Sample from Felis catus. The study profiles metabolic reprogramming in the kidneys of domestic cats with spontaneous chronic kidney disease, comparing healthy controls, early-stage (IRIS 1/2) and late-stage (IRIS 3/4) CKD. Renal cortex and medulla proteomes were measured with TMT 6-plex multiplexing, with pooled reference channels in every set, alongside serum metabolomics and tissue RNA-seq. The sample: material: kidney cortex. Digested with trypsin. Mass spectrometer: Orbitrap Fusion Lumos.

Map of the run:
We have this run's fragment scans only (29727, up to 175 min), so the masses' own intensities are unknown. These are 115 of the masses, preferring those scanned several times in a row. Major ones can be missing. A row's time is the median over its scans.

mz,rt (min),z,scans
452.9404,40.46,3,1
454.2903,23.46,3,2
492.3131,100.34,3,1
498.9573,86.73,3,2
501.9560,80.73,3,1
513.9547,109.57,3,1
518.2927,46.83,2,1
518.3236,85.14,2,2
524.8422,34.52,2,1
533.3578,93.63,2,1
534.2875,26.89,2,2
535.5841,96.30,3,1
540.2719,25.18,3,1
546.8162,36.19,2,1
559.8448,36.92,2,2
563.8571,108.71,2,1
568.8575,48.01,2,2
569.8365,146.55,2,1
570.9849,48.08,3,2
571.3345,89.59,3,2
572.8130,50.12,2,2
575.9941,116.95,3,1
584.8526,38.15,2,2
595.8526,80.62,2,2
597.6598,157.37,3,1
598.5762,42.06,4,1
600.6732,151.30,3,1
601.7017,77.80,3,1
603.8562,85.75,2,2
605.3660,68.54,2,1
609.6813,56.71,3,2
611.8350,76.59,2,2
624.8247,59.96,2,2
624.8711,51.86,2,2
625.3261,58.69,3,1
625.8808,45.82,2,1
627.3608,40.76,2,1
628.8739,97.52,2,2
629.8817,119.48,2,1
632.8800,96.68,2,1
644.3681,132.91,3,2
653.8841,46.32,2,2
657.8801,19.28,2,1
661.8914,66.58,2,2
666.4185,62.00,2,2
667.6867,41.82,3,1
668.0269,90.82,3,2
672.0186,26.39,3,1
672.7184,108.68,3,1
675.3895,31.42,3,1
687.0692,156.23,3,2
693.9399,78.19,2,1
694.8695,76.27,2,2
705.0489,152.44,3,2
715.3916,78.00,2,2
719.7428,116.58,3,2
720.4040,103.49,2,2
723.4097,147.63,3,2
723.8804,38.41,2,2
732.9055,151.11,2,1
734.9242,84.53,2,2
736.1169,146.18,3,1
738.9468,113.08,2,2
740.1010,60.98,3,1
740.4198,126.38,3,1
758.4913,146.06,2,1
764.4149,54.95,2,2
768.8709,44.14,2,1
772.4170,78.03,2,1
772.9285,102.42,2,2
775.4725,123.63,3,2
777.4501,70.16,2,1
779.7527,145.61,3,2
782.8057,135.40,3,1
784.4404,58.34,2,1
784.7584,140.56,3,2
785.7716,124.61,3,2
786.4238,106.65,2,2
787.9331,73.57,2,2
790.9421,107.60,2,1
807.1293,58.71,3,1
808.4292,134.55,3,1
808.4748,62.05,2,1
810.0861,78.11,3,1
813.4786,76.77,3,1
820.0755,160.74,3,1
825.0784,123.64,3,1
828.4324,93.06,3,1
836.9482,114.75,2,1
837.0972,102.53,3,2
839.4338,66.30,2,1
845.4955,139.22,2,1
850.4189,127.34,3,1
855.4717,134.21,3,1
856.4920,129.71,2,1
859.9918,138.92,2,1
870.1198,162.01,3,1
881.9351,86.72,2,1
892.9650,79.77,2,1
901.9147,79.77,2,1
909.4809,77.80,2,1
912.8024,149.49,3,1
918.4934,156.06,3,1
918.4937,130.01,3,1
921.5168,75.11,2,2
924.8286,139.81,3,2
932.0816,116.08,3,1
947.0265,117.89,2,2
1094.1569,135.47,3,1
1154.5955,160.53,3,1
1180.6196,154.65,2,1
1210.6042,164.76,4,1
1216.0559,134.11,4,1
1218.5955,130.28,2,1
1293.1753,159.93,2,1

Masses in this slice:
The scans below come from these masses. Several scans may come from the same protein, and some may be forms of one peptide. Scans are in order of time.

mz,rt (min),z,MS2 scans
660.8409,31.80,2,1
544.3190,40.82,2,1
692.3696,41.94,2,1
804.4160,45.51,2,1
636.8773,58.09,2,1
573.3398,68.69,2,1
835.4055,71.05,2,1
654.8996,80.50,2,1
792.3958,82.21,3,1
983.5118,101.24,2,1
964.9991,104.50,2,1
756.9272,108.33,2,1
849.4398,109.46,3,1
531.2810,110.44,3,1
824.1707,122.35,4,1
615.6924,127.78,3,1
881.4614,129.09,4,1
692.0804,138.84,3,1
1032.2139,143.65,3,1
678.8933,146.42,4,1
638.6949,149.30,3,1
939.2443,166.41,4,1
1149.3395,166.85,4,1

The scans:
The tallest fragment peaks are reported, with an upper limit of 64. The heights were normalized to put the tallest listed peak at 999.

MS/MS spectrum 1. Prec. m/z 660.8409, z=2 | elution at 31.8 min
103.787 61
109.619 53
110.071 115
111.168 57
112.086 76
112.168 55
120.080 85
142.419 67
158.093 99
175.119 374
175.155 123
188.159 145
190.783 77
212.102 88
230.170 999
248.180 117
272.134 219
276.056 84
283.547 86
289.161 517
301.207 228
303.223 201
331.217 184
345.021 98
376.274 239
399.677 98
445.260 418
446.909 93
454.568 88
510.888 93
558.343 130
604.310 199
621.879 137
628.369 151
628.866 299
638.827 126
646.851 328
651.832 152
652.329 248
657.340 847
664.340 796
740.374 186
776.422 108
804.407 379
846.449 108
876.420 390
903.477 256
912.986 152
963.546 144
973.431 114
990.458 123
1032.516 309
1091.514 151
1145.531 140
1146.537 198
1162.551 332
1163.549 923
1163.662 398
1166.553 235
Ranked matches:
1. (+229.16)-TNPDFVENR (very high)
Source protein: Platelet endothelial cell adhesion molecule (PECAM1, A0ABI7ZV61)
Annotated peaks: R-NH3 immonium = 112.086 | F immonium = 120.080 | y1-NH3 = 158.093 | y1 = 175.119 | internal-NP = 212.102 | whole tag = 230.170 | y2-NH3 = 272.134 | y2 = 289.161 | a1 = 303.223 | b1 = 331.217 | b2 = 445.260 | precursor-H2O++ = 651.832 | precursor-NH3++ = 652.329 | b4 = 657.340 | y5 = 664.340 | b5 = 804.407 | y7 = 876.420 | b6 = 903.477 | y8-NH3 = 973.431 | y8 = 990.458 | b7 = 1032.516

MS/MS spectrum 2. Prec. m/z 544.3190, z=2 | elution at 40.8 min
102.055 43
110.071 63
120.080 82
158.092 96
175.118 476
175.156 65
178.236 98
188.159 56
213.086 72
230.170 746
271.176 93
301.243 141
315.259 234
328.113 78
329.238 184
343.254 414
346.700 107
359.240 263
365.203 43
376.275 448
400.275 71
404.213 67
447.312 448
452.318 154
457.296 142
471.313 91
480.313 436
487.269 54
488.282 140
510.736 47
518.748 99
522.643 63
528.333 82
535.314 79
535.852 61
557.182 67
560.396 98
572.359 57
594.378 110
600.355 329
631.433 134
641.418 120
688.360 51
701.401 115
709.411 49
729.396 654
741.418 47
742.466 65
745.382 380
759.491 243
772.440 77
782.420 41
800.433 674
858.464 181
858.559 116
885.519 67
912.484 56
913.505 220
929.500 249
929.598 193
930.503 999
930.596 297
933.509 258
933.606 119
Ranked matches:
1. (+229.16)-LGAEEALR (very high)
Source protein: BD-FAE-like domain-containing protein (AFMID, A0ABI7ZWC9)
Annotated peaks: E immonium = 102.055 | y1-NH3 = 158.092 | y1 = 175.118 | whole tag = 230.170 | y2-NH3 = 271.176 | a1 = 315.259 | b1 = 343.254 | y3 = 359.240 | b2 = 400.275 | b3 = 471.313 | y4 = 488.282 | precursor-H2O++ = 535.314 | a4 = 572.359 | b4 = 600.355 | y6 = 688.360 | a5 = 701.401 | b5 = 729.396 | y7 = 745.382 | a6 = 772.440 | b6-H2O = 782.420 | b6 = 800.433

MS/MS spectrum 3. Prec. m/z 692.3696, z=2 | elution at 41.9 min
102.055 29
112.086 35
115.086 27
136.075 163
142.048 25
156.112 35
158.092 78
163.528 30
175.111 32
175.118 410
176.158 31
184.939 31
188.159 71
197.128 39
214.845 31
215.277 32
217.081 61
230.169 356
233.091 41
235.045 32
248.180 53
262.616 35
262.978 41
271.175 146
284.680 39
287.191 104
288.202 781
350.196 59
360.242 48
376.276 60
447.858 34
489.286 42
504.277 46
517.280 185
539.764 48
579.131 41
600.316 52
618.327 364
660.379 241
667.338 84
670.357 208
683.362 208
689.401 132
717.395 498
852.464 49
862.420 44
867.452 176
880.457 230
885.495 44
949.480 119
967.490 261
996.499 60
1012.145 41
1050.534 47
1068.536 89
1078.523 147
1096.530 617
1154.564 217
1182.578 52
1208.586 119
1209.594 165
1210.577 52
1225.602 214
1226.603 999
Ranked matches:
1. (+229.16)-GTETVYSEIR (very high)
Source protein: Platelet endothelial cell adhesion molecule (PECAM1, A0ABI7ZV61)
Annotated peaks: E immonium = 102.055 | R-NH3 immonium = 112.086 | Y immonium = 136.075 | y1-NH3 = 158.092 | y1 = 175.118 | internal-SE = 217.081 | whole tag = 230.169 | y2-NH3 = 271.175 | b1 = 287.191 | y2 = 288.202 | a2 = 360.242 | a3 = 489.286 | y4 = 504.277 | b3 = 517.280 | b4-H2O = 600.316 | b4 = 618.327 | y5 = 667.338 | precursor-H2O++ = 683.362 | a5 = 689.401 | b5 = 717.395 | a6 = 852.464 | y7 = 867.452 | b6 = 880.457 | b7-H2O = 949.480 | b7 = 967.490 | y8 = 996.499 | a8 = 1068.536 | b8-H2O = 1078.523 | b8 = 1096.530

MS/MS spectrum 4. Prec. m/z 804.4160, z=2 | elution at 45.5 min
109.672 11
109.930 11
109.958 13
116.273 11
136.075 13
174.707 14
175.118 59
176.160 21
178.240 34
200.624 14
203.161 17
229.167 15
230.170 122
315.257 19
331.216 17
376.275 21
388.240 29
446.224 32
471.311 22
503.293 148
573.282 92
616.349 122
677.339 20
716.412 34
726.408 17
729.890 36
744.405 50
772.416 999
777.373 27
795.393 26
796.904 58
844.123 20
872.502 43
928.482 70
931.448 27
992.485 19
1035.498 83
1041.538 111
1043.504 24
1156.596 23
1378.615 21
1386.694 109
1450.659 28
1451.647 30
Ranked matches:
1. (+229.16)-GTLDQM(+15.99)VDQVTR (high)
Source protein: BD-FAE-like domain-containing protein (AFMID, A0ABI7ZWC9)
Annotated peaks: y1 = 175.118 | whole tag = 230.170 | b2 = 388.240 | y4 = 503.293 | b4 = 616.349 | a5 = 716.412 | b5-H2O = 726.408 | b5 = 744.405 | precursor-CH4SO++ = 772.416 | y8-CH4SO = 928.482 | y8 = 992.485 | b8-CH4SO = 1041.538 | y9-CH4SO = 1043.504 | y10-CH4SO = 1156.596

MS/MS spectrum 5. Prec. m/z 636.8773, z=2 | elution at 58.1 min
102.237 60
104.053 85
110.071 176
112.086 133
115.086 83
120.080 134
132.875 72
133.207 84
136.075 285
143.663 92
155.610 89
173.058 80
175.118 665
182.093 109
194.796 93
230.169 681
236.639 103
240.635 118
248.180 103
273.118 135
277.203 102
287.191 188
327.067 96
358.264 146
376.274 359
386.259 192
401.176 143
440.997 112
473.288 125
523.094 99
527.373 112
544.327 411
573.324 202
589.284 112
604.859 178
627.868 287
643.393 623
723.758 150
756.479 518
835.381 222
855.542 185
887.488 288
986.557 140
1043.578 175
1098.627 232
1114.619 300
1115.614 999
Ranked matches:
1. (+229.16)-GVSAVIVGADR (very high)
Source protein: Methylthioribose-1-phosphate isomerase (MRI1, A0ABI8AST3)
Annotated peaks: R-NH3 immonium = 112.086 | y1 = 175.118 | whole tag = 230.169 | y2-NH3 = 273.118 | b1 = 287.191 | a2 = 358.264 | b2 = 386.259 | y4-NH3 = 401.176 | b3 = 473.288 | b4 = 544.327 | precursor-H2O++ = 627.868 | b5 = 643.393 | b6 = 756.479 | b7 = 855.542 | y9 = 887.488 | y10 = 986.557 | b10 = 1098.627

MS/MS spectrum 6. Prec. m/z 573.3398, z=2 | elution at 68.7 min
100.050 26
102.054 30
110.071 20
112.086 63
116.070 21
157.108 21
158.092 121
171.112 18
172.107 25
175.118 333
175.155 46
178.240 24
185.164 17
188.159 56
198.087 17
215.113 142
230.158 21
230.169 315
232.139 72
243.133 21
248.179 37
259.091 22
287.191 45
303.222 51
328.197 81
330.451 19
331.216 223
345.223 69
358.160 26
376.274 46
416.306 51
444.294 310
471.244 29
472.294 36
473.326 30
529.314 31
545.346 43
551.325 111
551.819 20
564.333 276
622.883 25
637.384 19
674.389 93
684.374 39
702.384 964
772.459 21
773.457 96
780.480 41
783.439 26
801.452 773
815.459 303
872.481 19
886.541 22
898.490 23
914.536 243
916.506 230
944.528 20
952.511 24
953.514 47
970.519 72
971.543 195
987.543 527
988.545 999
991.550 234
Ranked matches:
1. (+229.16)-TIEEVIGR (very high)
Source protein: Aldehyde dehydrogenase domain-containing protein (ALDH2, A0ABI8ADG5)
Annotated peaks: E immonium = 102.054 | R-NH3 immonium = 112.086 | y1-H2O = 157.108 | y1-NH3 = 158.092 | internal-IG = 171.112 | y1 = 175.118 | y2-NH3 = 215.113 | whole tag = 230.169 | y2 = 232.139 | internal-IE = 243.133 | internal-EE = 259.091 | a1 = 303.222 | y3-NH3 = 328.197 | b1 = 331.216 | y3 = 345.223 | internal-EEV = 358.160 | a2 = 416.306 | internal-IEEV = 471.244 | a3 = 545.346 | precursor-H2O++ = 564.333 | a4 = 674.389 | b4-H2O = 684.374 | b4 = 702.384 | a5 = 773.457 | b5-H2O = 783.439 | b5 = 801.452 | y7 = 815.459 | a6 = 886.541 | b6 = 914.536

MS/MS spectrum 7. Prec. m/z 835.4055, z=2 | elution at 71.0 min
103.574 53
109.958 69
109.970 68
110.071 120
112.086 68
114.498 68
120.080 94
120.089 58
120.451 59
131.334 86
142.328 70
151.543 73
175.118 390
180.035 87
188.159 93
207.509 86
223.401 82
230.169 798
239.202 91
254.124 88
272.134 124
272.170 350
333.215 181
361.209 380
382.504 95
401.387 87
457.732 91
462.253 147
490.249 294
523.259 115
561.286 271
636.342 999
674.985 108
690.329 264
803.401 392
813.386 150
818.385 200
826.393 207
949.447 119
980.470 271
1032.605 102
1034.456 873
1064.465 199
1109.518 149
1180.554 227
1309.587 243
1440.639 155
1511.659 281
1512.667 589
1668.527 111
Ranked matches:
1. (+229.16)-MEAEQTDLSFNR (very high)
Source protein: Beta-2-microglobulin (B2M, Q5MGS7)
Annotated peaks: R-NH3 immonium = 112.086 | F immonium = 120.080 | y1 = 175.118 | whole tag = 230.169 | y2-NH3 = 272.134 | a1 = 333.215 | b1 = 361.209 | a2 = 462.253 | b2 = 490.249 | y4 = 523.259 | b3 = 561.286 | y5 = 636.342 | b4 = 690.329 | b5 = 818.385 | precursor-H2O++ = 826.393 | y8 = 980.470 | b7 = 1034.456 | y9 = 1109.518 | y10 = 1180.554 | y11 = 1309.587

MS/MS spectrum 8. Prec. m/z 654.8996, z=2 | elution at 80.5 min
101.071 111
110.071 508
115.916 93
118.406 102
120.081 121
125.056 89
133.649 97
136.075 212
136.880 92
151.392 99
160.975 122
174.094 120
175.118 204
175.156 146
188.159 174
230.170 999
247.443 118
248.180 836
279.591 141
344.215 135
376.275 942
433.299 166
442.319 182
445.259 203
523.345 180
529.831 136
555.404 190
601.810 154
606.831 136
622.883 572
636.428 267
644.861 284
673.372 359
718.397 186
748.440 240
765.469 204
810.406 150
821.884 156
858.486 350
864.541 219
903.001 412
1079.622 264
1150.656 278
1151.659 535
Ranked matches:
1. (+229.16)-NTVEIFK(+229.16) (high)
Source protein: Paraoxonase (PON2, A0ABI7WBV4)
Annotated peaks: F immonium = 120.081 | whole tag = 230.170 | b1 = 344.215 | y1 = 376.275 | b2 = 445.259 | y2 = 523.345 | y3 = 636.428 | b4 = 673.372 | y4-NH3 = 748.440 | y4 = 765.469 | y5 = 864.541

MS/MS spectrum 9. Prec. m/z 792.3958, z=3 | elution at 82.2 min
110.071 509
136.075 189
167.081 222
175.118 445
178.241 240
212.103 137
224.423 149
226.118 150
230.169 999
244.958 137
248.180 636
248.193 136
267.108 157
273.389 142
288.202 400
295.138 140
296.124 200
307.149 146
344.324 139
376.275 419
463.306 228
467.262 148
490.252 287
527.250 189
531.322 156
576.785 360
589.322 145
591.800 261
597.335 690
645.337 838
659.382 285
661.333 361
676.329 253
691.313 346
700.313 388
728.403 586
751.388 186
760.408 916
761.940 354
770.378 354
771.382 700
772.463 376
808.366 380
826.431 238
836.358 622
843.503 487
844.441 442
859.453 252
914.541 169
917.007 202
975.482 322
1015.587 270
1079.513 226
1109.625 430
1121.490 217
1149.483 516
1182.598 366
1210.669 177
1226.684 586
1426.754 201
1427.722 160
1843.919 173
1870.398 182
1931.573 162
Ranked matches:
1. (+229.16)-AC(+57.02)QSC(+57.02)PSEPNTAALQTALAR (very high)
Source protein: Importin N-terminal domain-containing protein (IPO4, A0ABI8A2H7)
Annotated peaks: y1 = 175.118 | whole tag = 230.169 | y5 = 531.322 | y6 = 659.382 | b4 = 676.329 | y7 = 772.463 | a5 = 808.366 | b5 = 836.358 | y8 = 843.503 | y9 = 914.541 | y10 = 1015.587 | a8 = 1121.490 | b8 = 1149.483 | y12 = 1226.684

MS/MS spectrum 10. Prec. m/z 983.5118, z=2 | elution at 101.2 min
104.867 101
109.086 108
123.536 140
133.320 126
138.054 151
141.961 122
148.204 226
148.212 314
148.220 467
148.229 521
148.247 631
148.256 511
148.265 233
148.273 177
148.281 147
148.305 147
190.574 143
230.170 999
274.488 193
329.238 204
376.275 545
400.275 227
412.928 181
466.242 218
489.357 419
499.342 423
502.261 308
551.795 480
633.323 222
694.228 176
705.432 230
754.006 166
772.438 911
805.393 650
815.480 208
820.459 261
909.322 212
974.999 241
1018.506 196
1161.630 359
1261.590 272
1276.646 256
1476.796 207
Ranked matches:
1. (+229.16)-MESLDVNQDSELK(+229.16) (very high)
Source protein: S100/CaBP-9k-type calcium binding subdomain domain-containing protein (FKBP1B, A0ABI7WVN8)
Annotated peaks: whole tag = 230.170 | y1 = 376.275 | y2 = 489.357 | y4 = 705.432 | b5 = 805.393 | y5 = 820.459 | precursor-NH3++ = 974.999 | b7 = 1018.506 | y8 = 1161.630 | b9 = 1261.590 | y9 = 1276.646

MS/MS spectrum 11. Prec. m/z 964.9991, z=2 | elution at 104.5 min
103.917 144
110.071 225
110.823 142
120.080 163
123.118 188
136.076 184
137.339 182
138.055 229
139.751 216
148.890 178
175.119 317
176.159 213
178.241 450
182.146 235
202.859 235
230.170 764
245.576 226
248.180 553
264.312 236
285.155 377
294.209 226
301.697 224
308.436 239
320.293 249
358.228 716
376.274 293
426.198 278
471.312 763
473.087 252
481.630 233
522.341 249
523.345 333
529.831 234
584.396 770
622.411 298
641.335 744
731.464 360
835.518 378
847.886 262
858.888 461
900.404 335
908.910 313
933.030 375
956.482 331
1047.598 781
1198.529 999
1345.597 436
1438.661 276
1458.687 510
Ranked matches:
1. (+229.16)-QLLFPSEEDSGAGPPR (high)
Source protein: Rho guanine nucleotide exchange factor 1 (ARHGEF1, A0ABI7ZHQ3)
Annotated peaks: F immonium = 120.080 | y1 = 175.119 | whole tag = 230.170 | b1 = 358.228 | b2 = 471.312 | b3 = 584.396 | y7 = 641.335 | b4 = 731.464 | precursor-NH3++ = 956.482 | y12 = 1198.529 | y13 = 1345.597 | y14 = 1458.687

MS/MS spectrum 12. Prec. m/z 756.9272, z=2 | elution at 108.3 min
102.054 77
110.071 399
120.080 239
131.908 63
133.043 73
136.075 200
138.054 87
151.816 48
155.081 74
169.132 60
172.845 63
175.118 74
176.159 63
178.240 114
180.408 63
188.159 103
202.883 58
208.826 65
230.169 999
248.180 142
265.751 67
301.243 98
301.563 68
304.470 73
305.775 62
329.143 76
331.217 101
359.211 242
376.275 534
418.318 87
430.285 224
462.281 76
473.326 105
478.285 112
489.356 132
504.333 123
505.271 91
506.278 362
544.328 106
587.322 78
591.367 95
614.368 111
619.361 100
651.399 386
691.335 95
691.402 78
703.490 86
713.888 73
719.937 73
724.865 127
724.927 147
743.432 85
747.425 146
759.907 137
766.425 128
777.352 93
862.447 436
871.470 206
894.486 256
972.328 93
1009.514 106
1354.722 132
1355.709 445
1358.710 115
Ranked matches:
1. (+229.16)-EFIQDFQK(+229.16) (very high)
Source protein: GTPase activating protein and VPS9 domains 1 (GAPVD1, A0ABI7ZY76)
Annotated peaks: E immonium = 102.054 | F immonium = 120.080 | whole tag = 230.169 | a1 = 331.217 | b1 = 359.211 | y1 = 376.275 | a2 = 478.285 | y2 = 504.333 | b2 = 506.278 | a3 = 591.367 | b3 = 619.361 | y3 = 651.399 | b4 = 747.425 | y4 = 766.425 | b5 = 862.447 | y5 = 894.486 | b6 = 1009.514

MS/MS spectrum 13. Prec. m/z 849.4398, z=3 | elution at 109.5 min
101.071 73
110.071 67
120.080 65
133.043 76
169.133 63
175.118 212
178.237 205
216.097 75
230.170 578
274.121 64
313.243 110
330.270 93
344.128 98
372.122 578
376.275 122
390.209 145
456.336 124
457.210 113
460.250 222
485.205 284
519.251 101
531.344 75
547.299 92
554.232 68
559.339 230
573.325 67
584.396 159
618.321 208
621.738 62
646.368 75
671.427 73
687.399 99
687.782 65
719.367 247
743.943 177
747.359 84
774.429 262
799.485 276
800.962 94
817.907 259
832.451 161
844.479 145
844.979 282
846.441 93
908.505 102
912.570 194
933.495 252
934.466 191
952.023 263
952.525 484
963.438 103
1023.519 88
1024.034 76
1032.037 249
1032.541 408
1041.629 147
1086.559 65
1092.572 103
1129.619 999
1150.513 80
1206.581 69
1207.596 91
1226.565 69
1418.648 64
Ranked matches:
1. (+229.16)-LLQSQIQQQTWTDEGTPSTR (very high)
Source protein: Leucyl and cystinyl aminopeptidase (LNPEP, A0ABI7WLQ8)
Annotated peaks: Q immonium = 101.071 | y1 = 175.118 | whole tag = 230.170 | b2 = 456.336 | y4 = 460.250 | b3 = 584.396 | y6 = 618.321 | b4 = 671.427 | y7 = 747.359 | b5 = 799.485 | b6 = 912.570 | y9 = 963.438

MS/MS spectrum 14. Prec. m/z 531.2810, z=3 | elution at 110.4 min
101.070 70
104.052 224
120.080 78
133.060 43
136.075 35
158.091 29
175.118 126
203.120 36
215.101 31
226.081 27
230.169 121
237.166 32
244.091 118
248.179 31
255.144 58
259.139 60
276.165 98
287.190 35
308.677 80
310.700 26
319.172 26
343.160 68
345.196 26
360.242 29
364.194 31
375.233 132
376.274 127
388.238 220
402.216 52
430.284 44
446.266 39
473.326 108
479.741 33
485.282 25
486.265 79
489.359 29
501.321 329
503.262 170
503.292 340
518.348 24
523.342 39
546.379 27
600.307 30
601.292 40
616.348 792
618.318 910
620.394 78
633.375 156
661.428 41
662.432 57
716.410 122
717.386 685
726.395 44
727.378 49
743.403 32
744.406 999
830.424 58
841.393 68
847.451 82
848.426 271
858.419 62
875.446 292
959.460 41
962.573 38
Against scan 4, the neutral mass is about 16.00 Da lighter. Recurring here: scan 4's b2, b4, b5, y1 and y4.
Ranked matches:
1. (+229.16)-GTLDQMVDQVTR (very high)
Source protein: BD-FAE-like domain-containing protein (AFMID, A0ABI7ZWC9)
Annotated peaks: Q immonium = 101.070 | M immonium = 104.052 | y1-NH3 = 158.091 | y1 = 175.118 | internal-VD = 215.101 | whole tag = 230.169 | internal-DQ = 244.091 | y2-NH3 = 259.139 | y2 = 276.165 | b1 = 287.190 | internal-VDQ = 343.160 | a2 = 360.242 | y3 = 375.233 | b2 = 388.238 | a3 = 473.326 | y8-H2O++ = 479.741 | y4-H2O = 485.282 | y4-NH3 = 486.265 | b3 = 501.321 | y4 = 503.292 | y5-H2O = 600.307 | y5-NH3 = 601.292 | b4 = 616.348 | y5 = 618.318 | a5 = 716.410 | y6 = 717.386 | b5-H2O = 726.395 | b5-NH3 = 727.378 | b5 = 744.406 | a6 = 847.451 | y7 = 848.426 | b6-NH3 = 858.419 | b6 = 875.446 | y8-NH3 = 959.460

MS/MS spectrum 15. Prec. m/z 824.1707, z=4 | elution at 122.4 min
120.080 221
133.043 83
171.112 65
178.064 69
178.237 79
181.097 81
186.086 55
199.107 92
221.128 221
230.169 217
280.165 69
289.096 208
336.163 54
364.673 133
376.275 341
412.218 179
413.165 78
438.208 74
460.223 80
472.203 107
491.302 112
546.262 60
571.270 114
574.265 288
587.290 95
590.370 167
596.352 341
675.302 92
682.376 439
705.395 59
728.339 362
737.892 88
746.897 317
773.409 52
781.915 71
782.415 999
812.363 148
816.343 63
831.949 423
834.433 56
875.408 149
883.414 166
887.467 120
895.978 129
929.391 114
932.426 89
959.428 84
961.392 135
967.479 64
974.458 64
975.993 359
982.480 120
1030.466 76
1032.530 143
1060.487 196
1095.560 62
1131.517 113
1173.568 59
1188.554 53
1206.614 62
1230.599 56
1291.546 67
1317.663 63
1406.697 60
Ranked matches:
1. TFPTVNPSTGEVIC(+57.02)QVAEGDK(+229.16)EDVDK(+229.16) (very high)
Source protein: Aldehyde dehydrogenase domain-containing protein (ALDH2, A0ABI8ADG5)
Annotated peaks: F immonium = 120.080 | C(cam) immonium = 133.043 | internal-VA = 171.112 | internal-PT-H2O = 181.097 | internal-PT = 199.107 | a2 = 221.128 | whole tag = 230.169 | internal-C(+57.02)Q = 289.096 | y1 = 376.275 | internal-PTVN = 412.218 | internal-PSTGE = 472.203 | y2 = 491.302 | internal-PSTGEV = 571.270 | y3 = 590.370 | y6++ = 596.352 | y8++ = 682.376 | y4 = 705.395 | y9-H2O++ = 737.892 | y9++ = 746.897 | y10-H2O++ = 773.409 | y10++ = 782.415 | y11++ = 831.949 | y5 = 834.433 | y12-NH3++ = 887.467 | y12++ = 895.978 | y13-NH3++ = 967.479 | y13++ = 975.993 | y14++ = 1032.530 | b12 = 1230.599 | y20++ = 1317.663

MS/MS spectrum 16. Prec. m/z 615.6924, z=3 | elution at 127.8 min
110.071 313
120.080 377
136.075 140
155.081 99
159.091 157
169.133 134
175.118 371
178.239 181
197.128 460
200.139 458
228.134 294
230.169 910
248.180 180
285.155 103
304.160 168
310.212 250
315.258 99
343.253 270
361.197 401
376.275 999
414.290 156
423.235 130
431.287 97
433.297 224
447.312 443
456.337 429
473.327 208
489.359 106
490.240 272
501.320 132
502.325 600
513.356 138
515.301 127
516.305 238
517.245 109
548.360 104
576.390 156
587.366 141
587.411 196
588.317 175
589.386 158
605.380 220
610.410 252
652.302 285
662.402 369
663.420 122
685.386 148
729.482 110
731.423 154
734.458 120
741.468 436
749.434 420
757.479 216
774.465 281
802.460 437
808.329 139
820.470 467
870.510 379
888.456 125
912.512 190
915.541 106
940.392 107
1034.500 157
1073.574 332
Ranked matches:
1. NLTSVGLNLIASGGTAK(+229.16) (very high)
Source protein: Bifunctional purine biosynthesis protein ATIC (ATIC, A0ABI7ZRX7)
Annotated peaks: a2 = 200.139 | b2 = 228.134 | whole tag = 230.169 | internal-GLN = 285.155 | y1 = 376.275 | y2 = 447.312 | y3 = 548.360 | y4-H2O = 587.366 | y4 = 605.380 | y5 = 662.402 | b7 = 685.386 | y6-H2O = 731.423 | y6 = 749.434 | y7-H2O = 802.460 | y7 = 820.470 | b9 = 912.512 | y8-H2O = 915.541

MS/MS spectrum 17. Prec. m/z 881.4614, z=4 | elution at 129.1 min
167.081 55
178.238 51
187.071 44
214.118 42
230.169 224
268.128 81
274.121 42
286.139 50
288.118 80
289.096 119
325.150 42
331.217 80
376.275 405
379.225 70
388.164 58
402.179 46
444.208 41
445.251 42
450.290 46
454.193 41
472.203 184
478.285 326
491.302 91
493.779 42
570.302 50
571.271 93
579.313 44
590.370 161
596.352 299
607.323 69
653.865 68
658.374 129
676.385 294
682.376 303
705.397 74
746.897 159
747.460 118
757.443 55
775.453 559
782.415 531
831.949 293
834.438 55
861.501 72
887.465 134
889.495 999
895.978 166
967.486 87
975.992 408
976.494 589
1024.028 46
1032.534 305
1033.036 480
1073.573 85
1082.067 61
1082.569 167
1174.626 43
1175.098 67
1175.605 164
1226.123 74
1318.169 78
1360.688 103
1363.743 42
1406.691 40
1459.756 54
Relative to scan 15, this peptide measures about 229.16 Da heavier. Shared peaks include that scan's y6++, y8++, y9++, y10++, y11++, y12++, y13++ and y14++. Moved by the same mass: scan 15's b12 to 1459.756.
Ranked matches:
1. (+229.16)-TFPTVNPSTGEVIC(+57.02)QVAEGDK(+229.16)EDVDK(+229.16) (very high)
Source protein: Aldehyde dehydrogenase domain-containing protein (ALDH2, A0ABI8ADG5)
Annotated peaks: internal-GE = 187.071 | internal-VN = 214.118 | whole tag = 230.169 | internal-PST-H2O = 268.128 | internal-IC(+57.02) = 274.121 | internal-PST = 286.139 | internal-TGE = 288.118 | internal-C(+57.02)Q = 289.096 | b1 = 331.217 | y1 = 376.275 | internal-C(+57.02)QV = 388.164 | internal-IC(+57.02)Q = 402.179 | a2 = 450.290 | internal-PSTGE = 472.203 | b2 = 478.285 | y2 = 491.302 | internal-PSTGEV = 571.271 | y3 = 590.370 | y6++ = 596.352 | y7++ = 653.865 | b4-H2O = 658.374 | b4 = 676.385 | y8++ = 682.376 | y4 = 705.397 | y9++ = 746.897 | a5 = 747.460 | b5-H2O = 757.443 | b5 = 775.453 | y10++ = 782.415 | y11++ = 831.949 | y5 = 834.438 | a6 = 861.501 | y12-NH3++ = 887.465 | b6 = 889.495 | y12++ = 895.978 | y13-NH3++ = 967.486 | y13++ = 975.992 | y13++ iso1 = 976.494 | y14-NH3++ = 1024.028 | y14++ = 1032.534 | y14++ iso1 = 1033.036 | b8 = 1073.573 | y15++ = 1082.067 | b9 = 1174.626 | y17++ = 1175.098 | y17++ iso1 = 1175.605 | b11 = 1360.688 | y8 = 1363.743 | b12 = 1459.756

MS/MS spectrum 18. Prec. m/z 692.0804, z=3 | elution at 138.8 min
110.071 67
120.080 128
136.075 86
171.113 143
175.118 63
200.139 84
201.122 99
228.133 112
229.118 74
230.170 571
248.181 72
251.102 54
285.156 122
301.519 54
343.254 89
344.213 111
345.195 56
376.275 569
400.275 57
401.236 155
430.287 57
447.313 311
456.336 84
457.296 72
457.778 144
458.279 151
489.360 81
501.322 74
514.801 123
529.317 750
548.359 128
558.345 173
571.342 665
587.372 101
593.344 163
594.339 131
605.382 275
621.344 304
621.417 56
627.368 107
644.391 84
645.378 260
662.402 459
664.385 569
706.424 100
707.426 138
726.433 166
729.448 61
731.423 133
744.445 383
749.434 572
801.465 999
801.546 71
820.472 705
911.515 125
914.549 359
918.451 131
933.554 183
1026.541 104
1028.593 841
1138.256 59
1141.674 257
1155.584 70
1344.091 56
Relative to scan 16, this peptide measures about 229.16 Da heavier. The peaks in common include scan 16's y1, y2, y3, y4, y5, y6 and y7. Shifted by that mass: scan 16's b2 to 457.296, b7 to 914.549, b9 to 1141.674.
Ranked matches:
1. (+229.16)-NLTSVGLNLIASGGTAK(+229.16) (very high)
Source protein: Bifunctional purine biosynthesis protein ATIC (ATIC, A0ABI7ZRX7)
Annotated peaks: internal-GL = 171.113 | internal-LN-CO = 200.139 | internal-LN = 228.133 | whole tag = 230.170 | internal-GLN = 285.156 | b1 = 344.213 | y1 = 376.275 | internal-LTSV = 401.236 | y2-NH3 = 430.287 | y2 = 447.313 | b2 = 457.296 | y8-H2O++ = 458.279 | y3 = 548.359 | b3 = 558.345 | y4-H2O = 587.372 | y4 = 605.382 | b4-H2O = 627.368 | y5-H2O = 644.391 | b4 = 645.378 | y5 = 662.402 | y13-H2O++ = 706.424 | b5-H2O = 726.433 | y6-H2O = 731.423 | b5 = 744.445 | y6 = 749.434 | b6 = 801.465 | y7 = 820.472 | b7 = 914.549 | y8 = 933.554 | b8 = 1028.593 | b9 = 1141.674

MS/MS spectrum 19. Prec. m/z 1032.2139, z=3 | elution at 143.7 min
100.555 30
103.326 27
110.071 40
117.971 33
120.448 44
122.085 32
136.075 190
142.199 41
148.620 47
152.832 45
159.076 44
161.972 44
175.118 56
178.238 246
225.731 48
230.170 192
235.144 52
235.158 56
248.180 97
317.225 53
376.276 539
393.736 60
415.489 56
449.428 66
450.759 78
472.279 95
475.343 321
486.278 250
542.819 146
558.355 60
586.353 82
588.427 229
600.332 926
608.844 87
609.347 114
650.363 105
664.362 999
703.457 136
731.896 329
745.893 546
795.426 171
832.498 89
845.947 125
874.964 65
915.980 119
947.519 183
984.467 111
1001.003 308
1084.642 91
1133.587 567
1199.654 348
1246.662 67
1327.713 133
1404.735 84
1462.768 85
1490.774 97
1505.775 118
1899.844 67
Ranked matches:
1. (+229.16)-RAEISNAIDQYVTGTIGEDEDLVK(+229.16) (very high)
Source protein: Bifunctional purine biosynthesis protein ATIC (ATIC, A0ABI7ZRX7)
Annotated peaks: Y immonium = 136.075 | internal-TG = 159.076 | whole tag = 230.170 | y1 = 376.276 | b5++ = 393.736 | b6++ = 450.759 | y2 = 475.343 | b7++ = 486.278 | b8++ = 542.819 | a3 = 558.355 | b3 = 586.353 | y3 = 588.427 | b9++ = 600.332 | b10++ = 664.362 | y4 = 703.457 | b11++ = 745.893 | b12++ = 795.426 | y5 = 832.498 | b13++ = 845.947 | b15-H2O++ = 915.980 | y6 = 947.519 | y8 = 1133.587 | b9 = 1199.654 | y9 = 1246.662 | b10 = 1327.713 | y11 = 1404.735 | b11 = 1490.774 | y12 = 1505.775

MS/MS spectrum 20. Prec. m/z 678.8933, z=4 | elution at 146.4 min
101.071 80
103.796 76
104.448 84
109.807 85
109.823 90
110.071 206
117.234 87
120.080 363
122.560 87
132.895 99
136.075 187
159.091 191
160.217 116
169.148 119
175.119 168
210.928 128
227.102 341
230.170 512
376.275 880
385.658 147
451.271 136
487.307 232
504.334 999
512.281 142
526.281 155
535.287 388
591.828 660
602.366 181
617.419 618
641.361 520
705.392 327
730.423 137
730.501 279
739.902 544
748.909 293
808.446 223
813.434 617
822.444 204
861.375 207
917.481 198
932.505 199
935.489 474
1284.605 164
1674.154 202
Ranked matches:
1. (+229.16)-C(+57.02)TIQVTHLVQSFPEIIIQK(+229.16) (very high)
Source protein: Platelet endothelial cell adhesion molecule (PECAM1, A0ABI7ZV61)
Annotated peaks: Q immonium = 101.071 | H immonium = 110.071 | F immonium = 120.080 | internal-PE = 227.102 | whole tag = 230.170 | y1 = 376.275 | y2-NH3 = 487.307 | y2 = 504.334 | b7-H2O++ = 526.281 | b7++ = 535.287 | b8++ = 591.828 | y3 = 617.419 | b9++ = 641.361 | b10++ = 705.392 | y4 = 730.501 | b11-H2O++ = 739.902 | b11++ = 748.909 | b12++ = 822.444 | b6 = 932.505 | b14++ = 935.489

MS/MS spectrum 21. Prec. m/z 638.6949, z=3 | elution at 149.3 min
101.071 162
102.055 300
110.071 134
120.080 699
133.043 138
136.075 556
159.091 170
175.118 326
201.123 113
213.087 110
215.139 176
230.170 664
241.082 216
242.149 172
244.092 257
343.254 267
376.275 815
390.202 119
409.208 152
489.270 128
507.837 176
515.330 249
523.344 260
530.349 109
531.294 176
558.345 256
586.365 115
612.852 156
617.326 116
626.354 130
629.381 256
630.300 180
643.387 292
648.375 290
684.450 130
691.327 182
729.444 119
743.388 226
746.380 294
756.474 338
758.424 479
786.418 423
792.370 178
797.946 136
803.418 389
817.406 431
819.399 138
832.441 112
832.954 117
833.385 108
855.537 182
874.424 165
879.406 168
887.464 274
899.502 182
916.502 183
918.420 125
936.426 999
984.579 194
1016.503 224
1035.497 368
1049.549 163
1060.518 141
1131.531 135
Ranked matches:
1. (+229.16)-C(+57.02)VQEALEVIQLNIR (very high)
Source protein: Leucyl and cystinyl aminopeptidase (LNPEP, A0ABI7WLQ8)
Annotated peaks: Q immonium = 101.071 | E immonium = 102.055 | C(cam) immonium = 133.043 | y1 = 175.118 | whole tag = 230.170 | b1 = 390.202 | b2 = 489.270 | y4 = 515.330 | b3 = 617.326 | y5-NH3 = 626.354 | y5 = 643.387 | b4 = 746.380 | y6 = 756.474 | b5 = 817.406 | y7 = 855.537 | y8 = 984.579

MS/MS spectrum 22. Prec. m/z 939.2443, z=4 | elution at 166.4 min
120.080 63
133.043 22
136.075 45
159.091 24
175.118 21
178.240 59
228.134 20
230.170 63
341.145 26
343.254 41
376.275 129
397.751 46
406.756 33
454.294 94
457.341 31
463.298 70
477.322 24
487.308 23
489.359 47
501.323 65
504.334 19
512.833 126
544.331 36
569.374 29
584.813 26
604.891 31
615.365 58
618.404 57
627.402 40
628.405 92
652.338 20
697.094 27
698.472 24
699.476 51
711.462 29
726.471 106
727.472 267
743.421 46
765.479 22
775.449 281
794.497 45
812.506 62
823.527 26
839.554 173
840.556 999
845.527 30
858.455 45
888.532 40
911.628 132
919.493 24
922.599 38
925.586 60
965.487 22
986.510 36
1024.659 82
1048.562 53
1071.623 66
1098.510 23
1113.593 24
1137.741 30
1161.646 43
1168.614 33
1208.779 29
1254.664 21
Ranked matches:
1. (+229.16)-SLAPITLVLAEDGTIVDDDDYFLC(+57.02)LPSNTK(+229.16) (high)
Source protein: CIDE-N domain-containing protein (DFFA, A0ABI8A196)
Annotated peaks: F immonium = 120.080 | C(cam) immonium = 133.043 | Y immonium = 136.075 | whole tag = 230.170 | y1 = 376.275 | y2 = 477.322 | b3 = 501.323 | b5 = 711.462 | y5 = 775.449 | b6-H2O = 794.497 | b6 = 812.506 | y6 = 888.532 | b7 = 925.586 | b8 = 1024.659 | y7 = 1048.562 | b9 = 1137.741 | y8 = 1161.646 | b10 = 1208.779

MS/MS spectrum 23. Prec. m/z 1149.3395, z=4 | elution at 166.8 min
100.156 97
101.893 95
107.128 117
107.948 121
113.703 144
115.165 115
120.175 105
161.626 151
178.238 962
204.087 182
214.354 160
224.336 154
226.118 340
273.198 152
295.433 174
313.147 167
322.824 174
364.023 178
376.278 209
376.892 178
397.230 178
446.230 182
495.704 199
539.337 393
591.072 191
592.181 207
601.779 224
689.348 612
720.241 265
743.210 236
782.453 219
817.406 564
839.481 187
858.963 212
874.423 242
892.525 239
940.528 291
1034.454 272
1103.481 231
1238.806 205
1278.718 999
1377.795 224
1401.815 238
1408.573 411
Ranked matches:
1. (+229.16)-EC(+57.02)VAQGC(+57.02)C(+57.02)VDLFLFPNQYVDVATLSVVPQLTGGSVYK(+229.16) via the M+2 peak (high)
Source protein: SEC24 homolog C, COPII coat complex component (SEC24C, A0ABI7ZV11)
Annotated peaks: internal-PQ = 226.118 | y1 = 376.278 | y2 = 539.337 | b4 = 689.348 | y5 = 782.453 | b5 = 817.406 | y6 = 839.481 | b6 = 874.423 | y7 = 940.528 | b7 = 1034.454 | y10 = 1278.718 | y11 = 1377.795 | b10 = 1408.573

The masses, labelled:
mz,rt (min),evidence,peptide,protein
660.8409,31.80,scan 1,(+229.16)-TNPDFVENR,PECAM1
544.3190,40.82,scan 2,(+229.16)-LGAEEALR,AFMID
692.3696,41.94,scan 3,(+229.16)-GTETVYSEIR,PECAM1
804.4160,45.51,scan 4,(+229.16)-GTLDQM(+15.99)VDQVTR,AFMID
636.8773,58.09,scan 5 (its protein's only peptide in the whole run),(+229.16)-GVSAVIVGADR,MRI1 (rests on one peptide)
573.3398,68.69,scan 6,(+229.16)-TIEEVIGR,ALDH2
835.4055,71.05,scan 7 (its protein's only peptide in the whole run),(+229.16)-MEAEQTDLSFNR,B2M (rests on one peptide)
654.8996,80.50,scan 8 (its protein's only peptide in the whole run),(+229.16)-NTVEIFK(+229.16),PON2 (rests on one peptide)
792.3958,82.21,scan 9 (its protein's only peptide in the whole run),(+229.16)-AC(+57.02)QSC(+57.02)PSEPNTAALQTALAR,IPO4 (rests on one peptide)
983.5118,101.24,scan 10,(+229.16)-MESLDVNQDSELK(+229.16),FKBP1B
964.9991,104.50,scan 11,(+229.16)-QLLFPSEEDSGAGPPR,ARHGEF1
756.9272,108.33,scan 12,(+229.16)-EFIQDFQK(+229.16),GAPVD1
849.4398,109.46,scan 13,(+229.16)-LLQSQIQQQTWTDEGTPSTR,LNPEP
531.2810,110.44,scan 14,(+229.16)-GTLDQMVDQVTR,AFMID
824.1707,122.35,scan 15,TFPTVNPSTGEVIC(+57.02)QVAEGDK(+229.16)EDVDK(+229.16),ALDH2
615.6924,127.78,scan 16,NLTSVGLNLIASGGTAK(+229.16),ATIC
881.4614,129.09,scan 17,(+229.16)-TFPTVNPSTGEVIC(+57.02)QVAEGDK(+229.16)EDVDK(+229.16),ALDH2
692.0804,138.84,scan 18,(+229.16)-NLTSVGLNLIASGGTAK(+229.16),ATIC
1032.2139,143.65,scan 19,(+229.16)-RAEISNAIDQYVTGTIGEDEDLVK(+229.16),ATIC
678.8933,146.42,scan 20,(+229.16)-C(+57.02)TIQVTHLVQSFPEIIIQK(+229.16),PECAM1
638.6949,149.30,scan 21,(+229.16)-C(+57.02)VQEALEVIQLNIR,LNPEP
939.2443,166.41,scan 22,(+229.16)-SLAPITLVLAEDGTIVDDDDYFLC(+57.02)LPSNTK(+229.16),DFFA
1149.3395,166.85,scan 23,(+229.16)-EC(+57.02)VAQGC(+57.02)C(+57.02)VDLFLFPNQYVDVATLSVVPQLTGGSVYK(+229.16) via the M+2 peak,SEC24C

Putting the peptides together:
- Scans 1, 3 and 20: 3 peptides of Platelet endothelial cell adhesion molecule (PECAM1, A0ABI7ZV61). These scans cover residues 256-274, 734-743 and 745-753 of its 764 residues.
- Scans 2, 4 and 14: 2 peptides of BD-FAE-like domain-containing protein (AFMID, A0ABI7ZWC9). These scans cover residues 35-42 and 131-142 of its 343 residues.
- Scans 6, 15 and 17: 2 peptides of Aldehyde dehydrogenase domain-containing protein (ALDH2, A0ABI8ADG5). These scans cover residues 53-78 and 429-436 of its 596 residues.
- Scans 13 and 21: 2 peptides of Leucyl and cystinyl aminopeptidase (LNPEP, A0ABI7WLQ8). These scans cover residues 802-821 and 1003-1016 of its 1029 residues.
- Scans 16, 18 and 19: 2 peptides of Bifunctional purine biosynthesis protein ATIC (ATIC, A0ABI7ZRX7). These scans cover residues 23-39 and 484-507 of its 592 residues.